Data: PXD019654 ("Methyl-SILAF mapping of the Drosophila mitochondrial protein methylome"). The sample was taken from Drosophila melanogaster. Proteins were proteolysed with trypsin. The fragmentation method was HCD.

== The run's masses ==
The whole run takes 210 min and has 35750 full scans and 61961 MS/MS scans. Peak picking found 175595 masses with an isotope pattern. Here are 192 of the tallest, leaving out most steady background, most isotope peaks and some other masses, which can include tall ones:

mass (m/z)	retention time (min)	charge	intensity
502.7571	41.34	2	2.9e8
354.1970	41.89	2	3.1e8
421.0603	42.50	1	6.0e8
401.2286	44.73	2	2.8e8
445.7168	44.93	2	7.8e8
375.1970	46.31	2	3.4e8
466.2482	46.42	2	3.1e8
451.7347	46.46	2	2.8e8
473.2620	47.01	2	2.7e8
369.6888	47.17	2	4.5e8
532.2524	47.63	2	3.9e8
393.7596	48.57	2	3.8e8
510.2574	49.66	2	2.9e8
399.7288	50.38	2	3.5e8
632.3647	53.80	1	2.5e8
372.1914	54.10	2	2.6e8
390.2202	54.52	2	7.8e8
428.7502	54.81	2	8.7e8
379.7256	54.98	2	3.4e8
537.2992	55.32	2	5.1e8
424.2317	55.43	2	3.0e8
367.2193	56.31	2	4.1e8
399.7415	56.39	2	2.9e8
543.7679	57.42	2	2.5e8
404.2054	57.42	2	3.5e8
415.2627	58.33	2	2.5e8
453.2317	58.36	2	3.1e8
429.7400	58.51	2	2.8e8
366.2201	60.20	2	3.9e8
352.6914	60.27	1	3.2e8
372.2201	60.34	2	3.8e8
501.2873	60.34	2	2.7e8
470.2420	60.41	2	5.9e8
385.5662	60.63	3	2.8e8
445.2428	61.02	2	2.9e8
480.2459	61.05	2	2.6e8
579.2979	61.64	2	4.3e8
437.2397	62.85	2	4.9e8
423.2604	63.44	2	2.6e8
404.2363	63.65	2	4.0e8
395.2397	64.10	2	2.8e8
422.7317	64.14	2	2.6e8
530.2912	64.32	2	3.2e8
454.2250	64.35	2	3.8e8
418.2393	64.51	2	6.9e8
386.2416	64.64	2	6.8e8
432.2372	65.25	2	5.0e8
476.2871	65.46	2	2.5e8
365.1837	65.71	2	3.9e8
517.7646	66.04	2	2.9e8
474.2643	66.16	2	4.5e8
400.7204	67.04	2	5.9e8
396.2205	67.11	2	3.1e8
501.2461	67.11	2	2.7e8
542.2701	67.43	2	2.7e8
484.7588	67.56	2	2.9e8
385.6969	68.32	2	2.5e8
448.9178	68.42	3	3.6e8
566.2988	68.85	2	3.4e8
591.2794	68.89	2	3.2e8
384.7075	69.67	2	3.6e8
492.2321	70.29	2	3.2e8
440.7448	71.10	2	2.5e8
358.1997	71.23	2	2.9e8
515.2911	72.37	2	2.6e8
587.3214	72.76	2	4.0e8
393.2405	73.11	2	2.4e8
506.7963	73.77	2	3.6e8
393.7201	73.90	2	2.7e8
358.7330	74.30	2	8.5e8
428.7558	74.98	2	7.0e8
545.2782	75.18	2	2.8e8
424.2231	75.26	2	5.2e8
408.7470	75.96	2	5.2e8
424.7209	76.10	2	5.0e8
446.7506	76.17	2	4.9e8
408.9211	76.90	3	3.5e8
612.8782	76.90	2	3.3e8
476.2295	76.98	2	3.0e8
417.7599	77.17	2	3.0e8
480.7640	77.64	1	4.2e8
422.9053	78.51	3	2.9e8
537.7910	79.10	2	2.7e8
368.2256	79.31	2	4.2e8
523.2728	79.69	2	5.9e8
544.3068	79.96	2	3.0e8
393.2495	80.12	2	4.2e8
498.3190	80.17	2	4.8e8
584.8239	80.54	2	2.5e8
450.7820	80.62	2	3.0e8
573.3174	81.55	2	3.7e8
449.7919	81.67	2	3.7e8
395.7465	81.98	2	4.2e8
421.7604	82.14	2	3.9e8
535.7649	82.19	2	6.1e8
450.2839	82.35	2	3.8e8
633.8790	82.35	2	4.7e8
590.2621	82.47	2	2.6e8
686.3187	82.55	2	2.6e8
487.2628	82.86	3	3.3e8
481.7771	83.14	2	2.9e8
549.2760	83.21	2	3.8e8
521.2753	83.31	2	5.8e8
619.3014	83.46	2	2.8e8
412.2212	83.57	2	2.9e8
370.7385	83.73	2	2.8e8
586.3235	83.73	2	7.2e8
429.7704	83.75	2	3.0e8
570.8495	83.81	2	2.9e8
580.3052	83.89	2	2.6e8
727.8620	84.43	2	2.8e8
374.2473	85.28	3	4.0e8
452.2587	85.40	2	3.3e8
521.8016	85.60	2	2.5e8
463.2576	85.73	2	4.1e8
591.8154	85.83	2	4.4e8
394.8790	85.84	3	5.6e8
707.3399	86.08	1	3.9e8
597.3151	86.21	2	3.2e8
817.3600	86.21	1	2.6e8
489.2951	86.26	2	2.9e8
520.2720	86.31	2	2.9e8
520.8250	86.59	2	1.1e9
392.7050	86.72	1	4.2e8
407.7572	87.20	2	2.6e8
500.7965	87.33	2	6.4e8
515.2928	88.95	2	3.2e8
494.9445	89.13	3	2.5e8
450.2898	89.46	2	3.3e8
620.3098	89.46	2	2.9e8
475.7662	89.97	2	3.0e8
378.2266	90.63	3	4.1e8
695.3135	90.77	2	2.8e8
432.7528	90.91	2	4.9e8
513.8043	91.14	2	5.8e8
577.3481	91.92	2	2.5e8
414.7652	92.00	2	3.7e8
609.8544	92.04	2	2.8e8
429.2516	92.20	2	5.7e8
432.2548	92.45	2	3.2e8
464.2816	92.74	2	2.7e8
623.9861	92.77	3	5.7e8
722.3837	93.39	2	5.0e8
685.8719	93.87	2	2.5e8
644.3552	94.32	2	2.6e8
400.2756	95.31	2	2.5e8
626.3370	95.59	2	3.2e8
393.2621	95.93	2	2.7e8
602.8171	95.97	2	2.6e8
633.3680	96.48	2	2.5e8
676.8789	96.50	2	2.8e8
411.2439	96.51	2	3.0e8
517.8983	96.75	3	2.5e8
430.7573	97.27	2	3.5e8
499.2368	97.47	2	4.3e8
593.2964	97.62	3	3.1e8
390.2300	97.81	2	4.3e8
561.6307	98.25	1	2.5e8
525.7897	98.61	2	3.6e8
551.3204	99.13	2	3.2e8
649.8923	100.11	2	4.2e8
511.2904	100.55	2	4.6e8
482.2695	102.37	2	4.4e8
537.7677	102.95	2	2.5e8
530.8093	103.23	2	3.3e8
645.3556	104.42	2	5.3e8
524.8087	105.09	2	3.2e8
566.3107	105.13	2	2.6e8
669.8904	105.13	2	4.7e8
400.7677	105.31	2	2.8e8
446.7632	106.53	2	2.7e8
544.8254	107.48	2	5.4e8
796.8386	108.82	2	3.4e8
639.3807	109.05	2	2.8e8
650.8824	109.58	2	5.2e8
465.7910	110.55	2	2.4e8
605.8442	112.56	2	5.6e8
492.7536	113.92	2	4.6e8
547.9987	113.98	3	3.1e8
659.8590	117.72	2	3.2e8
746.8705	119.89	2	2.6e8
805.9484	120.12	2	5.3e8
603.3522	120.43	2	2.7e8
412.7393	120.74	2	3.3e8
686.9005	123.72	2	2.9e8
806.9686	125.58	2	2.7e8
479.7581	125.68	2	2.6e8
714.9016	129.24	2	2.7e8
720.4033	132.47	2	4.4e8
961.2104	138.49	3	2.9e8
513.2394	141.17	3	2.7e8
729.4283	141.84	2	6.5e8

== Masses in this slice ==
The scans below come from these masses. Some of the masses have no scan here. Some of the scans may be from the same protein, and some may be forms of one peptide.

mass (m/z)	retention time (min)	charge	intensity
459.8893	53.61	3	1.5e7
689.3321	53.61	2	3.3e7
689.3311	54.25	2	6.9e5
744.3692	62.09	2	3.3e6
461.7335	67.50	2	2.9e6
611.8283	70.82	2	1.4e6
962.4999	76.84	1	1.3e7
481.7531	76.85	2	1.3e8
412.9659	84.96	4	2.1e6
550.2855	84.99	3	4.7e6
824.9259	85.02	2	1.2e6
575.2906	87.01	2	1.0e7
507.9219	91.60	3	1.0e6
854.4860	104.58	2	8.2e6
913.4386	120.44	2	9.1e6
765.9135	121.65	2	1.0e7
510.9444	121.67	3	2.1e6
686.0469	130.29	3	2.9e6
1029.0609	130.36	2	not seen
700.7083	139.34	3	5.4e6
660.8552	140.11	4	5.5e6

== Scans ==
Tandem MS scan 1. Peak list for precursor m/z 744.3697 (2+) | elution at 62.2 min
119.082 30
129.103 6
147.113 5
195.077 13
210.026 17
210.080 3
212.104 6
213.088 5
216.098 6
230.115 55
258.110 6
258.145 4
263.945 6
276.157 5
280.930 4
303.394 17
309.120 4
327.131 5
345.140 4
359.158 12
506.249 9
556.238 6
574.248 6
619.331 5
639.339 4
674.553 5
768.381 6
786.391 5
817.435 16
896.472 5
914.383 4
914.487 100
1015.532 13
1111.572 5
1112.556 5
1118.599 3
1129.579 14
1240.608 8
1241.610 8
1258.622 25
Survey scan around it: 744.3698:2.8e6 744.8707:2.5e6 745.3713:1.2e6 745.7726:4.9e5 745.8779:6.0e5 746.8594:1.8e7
Peptide: TQENTPPTLTEEK (0.99)
Fragment ions: y1-H2O 129.103 | y1 147.113 | b2-H2O 212.104 | b2-NH3 213.088 | int. NT 216.098 | b2 230.115 | int. QE 258.110 | y2-H2O 258.145 | y2 276.157 | int. ENT-H2O 327.131 | int. ENT 345.140 | b3 359.158 | y4 506.249 | b5-H2O 556.238 | b5 574.248 | y5 619.331 | int. PPTLTE 639.339 | y7 817.435 | y8-H2O 896.472 | y8 914.487 | y9 1015.532 | y10-H2O 1111.572 | y10-NH3 1112.556 | y10 1129.579 | y11-H2O 1240.608 | y11-H2O isotope 1241.610 | y11 1258.622

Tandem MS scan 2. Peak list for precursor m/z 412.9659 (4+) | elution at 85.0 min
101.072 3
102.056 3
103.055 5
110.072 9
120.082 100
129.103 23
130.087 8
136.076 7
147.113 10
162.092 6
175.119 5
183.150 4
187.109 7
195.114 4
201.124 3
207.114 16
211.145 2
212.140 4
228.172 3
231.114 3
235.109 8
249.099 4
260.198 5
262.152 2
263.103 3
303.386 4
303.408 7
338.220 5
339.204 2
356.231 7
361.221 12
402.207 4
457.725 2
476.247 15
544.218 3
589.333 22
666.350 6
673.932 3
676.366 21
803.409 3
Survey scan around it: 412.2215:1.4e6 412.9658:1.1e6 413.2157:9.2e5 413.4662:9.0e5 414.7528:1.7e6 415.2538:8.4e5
Peptide: KVQFDVEHYNELK (0.99)
Fragment ions: immonium Q 101.072 | immonium E 102.056 | immonium H 110.072 | immonium F 120.082 | y1-H2O 129.103 | y1-NH3 130.087 | immonium Y 136.076 | y1 147.113 | b2-NH3 211.145 | b2 228.172 | y2 260.198 | int. FD 263.103 | b3-H2O 338.220 | b3-NH3 339.204 | b3 356.231 | y6++ 402.207 | y7-H2O++ 457.725 | int. EHYN 544.218 | y5 666.350 | y6 803.409
Probable co-eluting peptide: FSLDVSR [z=2] - y1 175.119 | b2 235.109 | y2 262.152 | y3 361.221 | y4 476.247 | y5 589.333 | y6 676.366

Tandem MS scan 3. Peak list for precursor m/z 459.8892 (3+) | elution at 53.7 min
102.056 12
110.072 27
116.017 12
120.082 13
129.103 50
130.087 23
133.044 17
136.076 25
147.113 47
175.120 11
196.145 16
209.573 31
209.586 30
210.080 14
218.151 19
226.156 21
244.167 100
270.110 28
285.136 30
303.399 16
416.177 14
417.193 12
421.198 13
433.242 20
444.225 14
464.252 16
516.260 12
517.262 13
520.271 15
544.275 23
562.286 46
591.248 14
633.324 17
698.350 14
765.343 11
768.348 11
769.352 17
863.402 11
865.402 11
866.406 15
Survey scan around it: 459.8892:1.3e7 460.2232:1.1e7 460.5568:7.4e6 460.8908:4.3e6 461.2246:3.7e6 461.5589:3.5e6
Peptide: KQC[+57.0215]VPGDEGYPK (0.99)
Fragment ions: immonium E 102.056 | y1-H2O 129.103 | y1-NH3 130.087 | immonium C(cam) 133.044 | immonium Y 136.076 | y1 147.113 | y2-H2O 226.156 | y2 244.167 | int. PGD 270.110 | b3 417.193 | y4 464.252 | b4 516.260 | y7 765.343
Probable co-eluting peptide: FHMGNC[+57.0215]AENTAK [z=3] - y2 218.151 | b2 285.136 | b3 416.177 | y4 433.242 | y5 562.286 | y6 633.324

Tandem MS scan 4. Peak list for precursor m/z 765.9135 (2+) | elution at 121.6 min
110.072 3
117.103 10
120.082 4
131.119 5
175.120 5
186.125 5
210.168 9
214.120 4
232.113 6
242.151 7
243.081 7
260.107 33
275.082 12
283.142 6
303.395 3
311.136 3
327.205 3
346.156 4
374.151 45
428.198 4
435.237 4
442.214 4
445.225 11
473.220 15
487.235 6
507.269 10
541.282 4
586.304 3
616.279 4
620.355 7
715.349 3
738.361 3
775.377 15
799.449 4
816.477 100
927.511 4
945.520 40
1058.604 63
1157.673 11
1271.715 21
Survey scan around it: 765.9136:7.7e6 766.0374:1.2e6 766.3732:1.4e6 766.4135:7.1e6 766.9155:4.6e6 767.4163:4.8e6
Peptide: VC[+57.0215]NVLEPVLGFQR (0.99)
Fragment ions: immonium F 120.082 | y1 175.120 | int. NV-CO 186.125 | int. NV 214.120 | a2 232.113 | b2 260.107 | int. C[+57.0215]N 275.082 | int. NVL 327.205 | a3 346.156 | b3 374.151 | a4 445.225 | b4 473.220 | int. C[+57.0215]NVL 487.235 | y4 507.269 | b5 586.304 | y5 620.355 | b6 715.349 | y7-NH3 799.449 | y7 816.477 | y8-H2O 927.511 | y8 945.520 | y9 1058.604 | y10 1157.673 | y11 1271.715

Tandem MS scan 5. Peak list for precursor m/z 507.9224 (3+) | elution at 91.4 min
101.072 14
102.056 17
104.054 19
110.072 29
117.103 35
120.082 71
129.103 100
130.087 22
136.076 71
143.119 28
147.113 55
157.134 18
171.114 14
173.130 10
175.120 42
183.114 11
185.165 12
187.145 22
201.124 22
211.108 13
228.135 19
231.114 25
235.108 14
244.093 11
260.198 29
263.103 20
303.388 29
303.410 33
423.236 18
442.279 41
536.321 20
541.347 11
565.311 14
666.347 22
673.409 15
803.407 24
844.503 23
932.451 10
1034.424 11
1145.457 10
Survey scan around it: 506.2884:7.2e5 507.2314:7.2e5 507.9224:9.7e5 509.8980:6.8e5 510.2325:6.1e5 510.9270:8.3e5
Peptide: VQFDVEHYNELK via the M+1 peak (0.99)
Fragment ions: immonium Q 101.072 | immonium E 102.056 | immonium H 110.072 | immonium F 120.082 | y1-H2O 129.103 | y1-NH3 130.087 | immonium Y 136.076 | y1 147.113 | b2-NH3 211.108 | b2 228.135 | y2 260.198 | y5 666.347 | y6 803.407 | y7 932.451

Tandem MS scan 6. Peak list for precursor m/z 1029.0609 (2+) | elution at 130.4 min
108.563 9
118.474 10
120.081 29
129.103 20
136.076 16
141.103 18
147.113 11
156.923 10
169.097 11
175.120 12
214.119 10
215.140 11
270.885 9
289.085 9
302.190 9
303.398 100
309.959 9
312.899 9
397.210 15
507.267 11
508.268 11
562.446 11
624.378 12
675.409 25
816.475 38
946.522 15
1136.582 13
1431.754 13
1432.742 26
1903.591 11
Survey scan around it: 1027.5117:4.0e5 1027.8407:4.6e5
Peptide: APLDKVC[+57.0215]NVLEPVLGFQR via the M+2 peak (0.85); APLDKVC[+57.0215]N[+0.9840]VLEPVLGFQR via the M+1 peak (0.05)
Either deamidation, or the instrument picked a heavier isotope.
Fragment ions under the best match: immonium F 120.081 | a2 141.103 | b2 169.097 | y1 175.120 | b4 397.210 | y4 507.267 | b5-NH3 508.268 | b6 624.378 | y7 816.475 | y12 1431.754

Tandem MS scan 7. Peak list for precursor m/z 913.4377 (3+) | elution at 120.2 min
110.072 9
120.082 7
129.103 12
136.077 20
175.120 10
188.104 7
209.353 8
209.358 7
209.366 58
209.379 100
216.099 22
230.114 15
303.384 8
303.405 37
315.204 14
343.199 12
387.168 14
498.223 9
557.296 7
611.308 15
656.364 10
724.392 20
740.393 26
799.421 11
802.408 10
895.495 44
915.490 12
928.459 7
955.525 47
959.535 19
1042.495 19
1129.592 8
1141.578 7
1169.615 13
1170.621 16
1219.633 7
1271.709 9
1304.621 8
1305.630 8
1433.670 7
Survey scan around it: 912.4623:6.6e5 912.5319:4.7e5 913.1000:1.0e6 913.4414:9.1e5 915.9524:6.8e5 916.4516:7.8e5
Peptide: NTVQQNEDIYVEYVNGMPHMTVR via the M+1 peak (0.85)
Fragment ions: immonium H 110.072 | immonium Y 136.077 | y1 175.120 | a2 188.104 | b2 216.099 | y6 740.393 | y8 928.459 | b9 1042.495 | y10 1141.578 | b11 1304.621 | b11 isotope 1305.630 | b12 1433.670

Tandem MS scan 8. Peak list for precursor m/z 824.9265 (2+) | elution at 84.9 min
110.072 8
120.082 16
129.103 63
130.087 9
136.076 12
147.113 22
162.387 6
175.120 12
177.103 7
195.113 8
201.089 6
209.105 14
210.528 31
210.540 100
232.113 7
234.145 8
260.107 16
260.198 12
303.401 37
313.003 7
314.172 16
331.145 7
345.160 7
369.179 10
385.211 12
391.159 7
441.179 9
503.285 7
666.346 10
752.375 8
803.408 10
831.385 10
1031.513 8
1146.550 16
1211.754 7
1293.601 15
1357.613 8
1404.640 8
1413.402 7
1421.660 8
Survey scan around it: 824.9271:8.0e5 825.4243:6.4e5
The same neutral mass as scan 2, in a different charge state and at about the same time. Shared peaks include scan 2's y1, y2, y5 and y6.
Peptide: KVQFDVEHYNELK (0.99)
Fragment ions: immonium H 110.072 | immonium F 120.082 | y1-H2O 129.103 | y1-NH3 130.087 | immonium Y 136.076 | y1 147.113 | y2 260.198 | int. QFD 391.159 | y4 503.285 | y5 666.346 | y6 803.408 | y8 1031.513 | b9 1146.550 | y10 1293.601 | y11-NH3 1404.640 | y11 1421.660

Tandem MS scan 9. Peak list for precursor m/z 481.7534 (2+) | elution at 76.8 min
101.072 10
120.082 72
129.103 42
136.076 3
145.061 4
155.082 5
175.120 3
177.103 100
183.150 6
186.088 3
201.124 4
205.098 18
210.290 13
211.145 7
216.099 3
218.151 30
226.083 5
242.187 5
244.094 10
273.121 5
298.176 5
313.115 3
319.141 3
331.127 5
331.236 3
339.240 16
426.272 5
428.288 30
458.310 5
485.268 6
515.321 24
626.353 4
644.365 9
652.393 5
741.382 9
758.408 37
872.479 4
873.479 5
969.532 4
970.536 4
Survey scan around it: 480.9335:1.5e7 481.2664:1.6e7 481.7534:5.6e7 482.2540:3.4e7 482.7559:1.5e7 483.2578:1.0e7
Peptide: GFNESPLKA (0.99)
Fragment ions: immonium F 120.082 | a2 177.103 | int. PL-CO 183.150 | y2-NH3 201.124 | b2 205.098 | int. PL 211.145 | int. NE-CO 216.099 | y2 218.151 | int. NE-H2O 226.083 | int. LK 242.187 | int. NE 244.094 | int. SPL 298.176 | int. NES-H2O 313.115 | b3 319.141 | int. NES 331.127 | y3 331.236 | int. PLK 339.240 | int. SPLK 426.272 | y4 428.288 | y5 515.321 | y6-H2O 626.353 | y6 644.365 | y7-NH3 741.382 | y7 758.408
Probable co-eluting peptide: SGQVVPGYGHAVLR [z=3] - b2 145.061 | y1 175.120 | b3 273.121 | y4 458.310 | y6 652.393 | y8 872.479 | y9 969.532

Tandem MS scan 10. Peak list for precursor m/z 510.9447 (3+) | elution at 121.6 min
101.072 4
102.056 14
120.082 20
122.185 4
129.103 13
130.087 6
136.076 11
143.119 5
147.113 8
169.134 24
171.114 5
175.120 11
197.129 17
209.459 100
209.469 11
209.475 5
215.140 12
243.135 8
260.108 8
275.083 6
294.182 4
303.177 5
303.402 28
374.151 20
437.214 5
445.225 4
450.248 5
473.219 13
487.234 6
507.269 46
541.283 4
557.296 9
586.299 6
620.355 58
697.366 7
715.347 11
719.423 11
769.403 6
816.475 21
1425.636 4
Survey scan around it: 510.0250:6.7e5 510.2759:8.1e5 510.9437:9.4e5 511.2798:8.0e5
Same neutral mass as scan 4, in a different charge state and at about the same time. The peaks in common include scan 4's b3, b4, b5, b6, y1, y4, y5 and y7.
Peptide: VC[+57.0215]NVLEPVLGFQR (0.99)
Fragment ions: immonium Q 101.072 | immonium E 102.056 | immonium F 120.082 | int. LG-CO 143.119 | int. PV-CO 169.134 | int. LG 171.114 | y1 175.120 | int. PV 197.129 | int. LE-CO 215.140 | int. LE 243.135 | b2 260.108 | int. C[+57.0215]N 275.083 | y2 303.177 | b3 374.151 | a4 445.225 | y3 450.248 | b4 473.219 | int. C[+57.0215]NVL 487.234 | y4 507.269 | b5 586.299 | y5 620.355 | b6 715.347 | y6 719.423 | y7 816.475

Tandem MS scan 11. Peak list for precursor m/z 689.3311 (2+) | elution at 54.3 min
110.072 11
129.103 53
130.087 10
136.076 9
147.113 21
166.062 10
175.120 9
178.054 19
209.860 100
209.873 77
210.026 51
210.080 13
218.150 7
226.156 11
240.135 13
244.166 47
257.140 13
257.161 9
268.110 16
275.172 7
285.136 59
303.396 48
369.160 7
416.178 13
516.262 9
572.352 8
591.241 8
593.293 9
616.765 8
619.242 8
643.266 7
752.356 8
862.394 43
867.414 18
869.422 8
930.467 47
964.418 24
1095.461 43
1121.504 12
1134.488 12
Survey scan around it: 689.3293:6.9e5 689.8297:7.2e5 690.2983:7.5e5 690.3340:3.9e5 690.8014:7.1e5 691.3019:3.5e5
Same neutral mass as scan 3, in a different charge state. Recurring here: scan 3's b4, y1 and y2.
Peptide: KQC[+57.0215]VPGDEGYPK (0.90)
Fragment ions: y1-H2O 129.103 | y1-NH3 130.087 | immonium Y 136.076 | y1 147.113 | y2-H2O 226.156 | b2-NH3 240.135 | y2 244.166 | b2 257.161 | b4 516.262 | y5 593.293 | y11-NH3++ 616.765 | int. PGDEGY 619.242 | y8 862.394 | y10 1121.504 | b10 1134.488

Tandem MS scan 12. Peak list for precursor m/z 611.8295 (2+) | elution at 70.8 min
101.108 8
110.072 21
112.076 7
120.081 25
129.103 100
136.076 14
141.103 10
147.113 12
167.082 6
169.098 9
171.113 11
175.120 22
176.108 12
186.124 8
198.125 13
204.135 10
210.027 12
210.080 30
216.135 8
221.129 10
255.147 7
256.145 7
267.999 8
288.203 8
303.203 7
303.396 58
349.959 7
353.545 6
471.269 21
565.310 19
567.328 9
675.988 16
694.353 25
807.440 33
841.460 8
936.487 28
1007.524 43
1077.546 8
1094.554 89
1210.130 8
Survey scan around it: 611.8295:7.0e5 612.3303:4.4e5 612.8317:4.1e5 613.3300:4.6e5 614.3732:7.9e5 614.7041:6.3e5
Peptide: KSAELEYNLR (0.99)
Fragment ions: a1 101.108 | immonium Y 136.076 | y1 175.120 | b2-H2O 198.125 | b2 216.135 | b5-H2O++ 256.145 | y2 288.203 | y4 565.310 | y5 694.353 | y6 807.440 | y7 936.487 | y8 1007.524 | y9 1094.554

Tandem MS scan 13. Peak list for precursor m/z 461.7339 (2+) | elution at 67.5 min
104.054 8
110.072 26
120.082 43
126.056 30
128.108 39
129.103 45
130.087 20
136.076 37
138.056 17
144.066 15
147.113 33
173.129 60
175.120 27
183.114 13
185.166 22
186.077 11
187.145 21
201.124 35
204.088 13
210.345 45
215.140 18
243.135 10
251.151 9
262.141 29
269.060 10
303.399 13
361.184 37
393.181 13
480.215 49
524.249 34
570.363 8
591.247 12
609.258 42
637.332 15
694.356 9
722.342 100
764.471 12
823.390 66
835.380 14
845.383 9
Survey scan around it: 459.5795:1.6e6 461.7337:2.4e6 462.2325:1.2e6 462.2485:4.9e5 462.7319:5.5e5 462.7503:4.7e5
Peptide: VTLESMDK (0.99)
Fragment ions: immonium M 104.054 | y1-H2O 129.103 | y1-NH3 130.087 | y1 147.113 | a2 173.129 | b2-H2O 183.114 | int. TL-CO 187.145 | b2 201.124 | int. TL 215.140 | int. LE 243.135 | y2 262.141 | y3 393.181 | y4 480.215 | y5-H2O 591.247 | y5 609.258 | y6 722.342 | y7 823.390

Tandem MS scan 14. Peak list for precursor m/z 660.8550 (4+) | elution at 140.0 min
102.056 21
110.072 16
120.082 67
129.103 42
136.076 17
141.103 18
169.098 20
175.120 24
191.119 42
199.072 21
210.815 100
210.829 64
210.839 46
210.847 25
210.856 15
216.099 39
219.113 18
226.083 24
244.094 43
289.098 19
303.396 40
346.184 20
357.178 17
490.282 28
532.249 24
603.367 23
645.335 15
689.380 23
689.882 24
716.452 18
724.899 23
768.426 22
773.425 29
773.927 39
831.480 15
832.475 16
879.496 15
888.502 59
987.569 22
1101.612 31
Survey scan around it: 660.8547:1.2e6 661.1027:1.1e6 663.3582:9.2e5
Peptide: NELC[+57.0215]QFALKPISHNVGDLLAMLR via the M+1 peak (0.98)
Fragment ions: immonium E 102.056 | immonium H 110.072 | immonium F 120.082 | y1 175.120 | a2 216.099 | b2-H2O 226.083 | b2 244.094 | b3 357.178 | y4 490.282 | y5 603.367 | y6 716.452 | y14++ 768.426 | y7 831.480 | y15++ 832.475 | y8 888.502 | y9 987.569 | y10 1101.612

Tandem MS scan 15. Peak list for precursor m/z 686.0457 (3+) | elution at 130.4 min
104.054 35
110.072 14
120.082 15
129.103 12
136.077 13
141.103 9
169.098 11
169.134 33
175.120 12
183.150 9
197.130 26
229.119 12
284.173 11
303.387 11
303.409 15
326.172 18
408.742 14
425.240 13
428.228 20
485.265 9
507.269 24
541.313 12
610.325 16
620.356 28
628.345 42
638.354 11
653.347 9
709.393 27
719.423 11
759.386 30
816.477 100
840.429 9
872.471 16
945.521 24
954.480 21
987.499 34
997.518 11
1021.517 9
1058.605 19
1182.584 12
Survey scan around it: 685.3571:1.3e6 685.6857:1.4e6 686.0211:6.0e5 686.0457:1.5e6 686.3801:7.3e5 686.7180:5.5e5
Peptide: APLDKVC[+57.0215]NVLEPVLGFQR via the M+1 peak (0.90)
Fragment ions: immonium F 120.082 | a2 141.103 | b2 169.098 | y1 175.120 | int. PLD 326.172 | y7++ 408.742 | y4 507.269 | y5 620.356 | y6 719.423 | y7 816.477 | y8 945.521 | b9 997.518 | y9 1058.605

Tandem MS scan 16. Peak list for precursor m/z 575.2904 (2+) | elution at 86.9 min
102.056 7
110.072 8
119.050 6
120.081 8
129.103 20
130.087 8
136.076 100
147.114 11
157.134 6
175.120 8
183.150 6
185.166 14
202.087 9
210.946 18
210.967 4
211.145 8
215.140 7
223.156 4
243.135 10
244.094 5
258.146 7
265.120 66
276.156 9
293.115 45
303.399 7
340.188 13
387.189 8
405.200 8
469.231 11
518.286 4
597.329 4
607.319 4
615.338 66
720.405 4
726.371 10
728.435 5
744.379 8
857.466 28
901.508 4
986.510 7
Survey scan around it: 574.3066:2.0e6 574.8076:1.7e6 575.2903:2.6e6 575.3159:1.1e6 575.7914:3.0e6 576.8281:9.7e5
Peptide: YELEPLEEK (0.99)
Fragment ions: immonium E 102.056 | y1-H2O 129.103 | y1-NH3 130.087 | immonium Y 136.076 | y1 147.114 | int. PL-CO 183.150 | int. PL 211.145 | int. EL-CO 215.140 | int. EL 243.135 | y2-H2O 258.146 | a2 265.120 | y2 276.156 | b2 293.115 | int. LEP 340.188 | y3-H2O 387.189 | y3 405.200 | int. ELEP 469.231 | y4 518.286 | y5-H2O 597.329 | y5 615.338 | y6-H2O 726.371 | y6 744.379 | y7 857.466 | y8 986.510

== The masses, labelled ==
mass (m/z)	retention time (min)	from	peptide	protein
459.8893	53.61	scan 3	KQC[+57.0215]VPGDEGYPK	ND-B17
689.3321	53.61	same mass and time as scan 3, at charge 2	KQC[+57.0215]VPGDEGYPK	ND-B17
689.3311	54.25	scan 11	KQC[+57.0215]VPGDEGYPK	ND-B17
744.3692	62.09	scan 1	TQENTPPTLTEEK	MCU
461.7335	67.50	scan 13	VTLESMDK	MCU
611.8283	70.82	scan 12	KSAELEYNLR	MCU
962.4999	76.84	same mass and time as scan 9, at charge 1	GFNESPLKA	ND-B17
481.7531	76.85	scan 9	GFNESPLKA	ND-B17
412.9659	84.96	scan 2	KVQFDVEHYNELK	MCU
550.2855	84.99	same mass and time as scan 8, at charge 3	KVQFDVEHYNELK	MCU
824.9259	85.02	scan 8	KVQFDVEHYNELK	MCU
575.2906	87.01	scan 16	YELEPLEEK	MCU
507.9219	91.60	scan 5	VQFDVEHYNELK via the M+1 peak	MCU
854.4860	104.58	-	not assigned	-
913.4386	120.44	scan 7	NTVQQNEDIYVEYVNGMPHMTVR via the M+1 peak	a variant or close relative of MCU
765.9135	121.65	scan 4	VC[+57.0215]NVLEPVLGFQR	ND-B17
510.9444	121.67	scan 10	VC[+57.0215]NVLEPVLGFQR	ND-B17
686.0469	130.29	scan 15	APLDKVC[+57.0215]NVLEPVLGFQR via the M+1 peak	ND-B17
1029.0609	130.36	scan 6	APLDKVC[+57.0215]NVLEPVLGFQR via the M+2 peak	ND-B17
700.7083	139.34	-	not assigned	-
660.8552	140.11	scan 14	NELC[+57.0215]QFALKPISHNVGDLLAMLR via the M+1 peak	MCU

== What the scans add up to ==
- Scans 1, 2, 5, 7, 8, 12, 13, 14 and 16: 8 peptides of Calcium uniporter protein, mitochondrial (MCU, Q8IQ70) or of its close relatives.
- Scans 3, 4, 6, 9, 10, 11 and 15: 4 peptides of GM23292p (ND-B17, Q9V3W2). These scans cover residues 72-89, 134-145 and 159-167 of its 167 residues.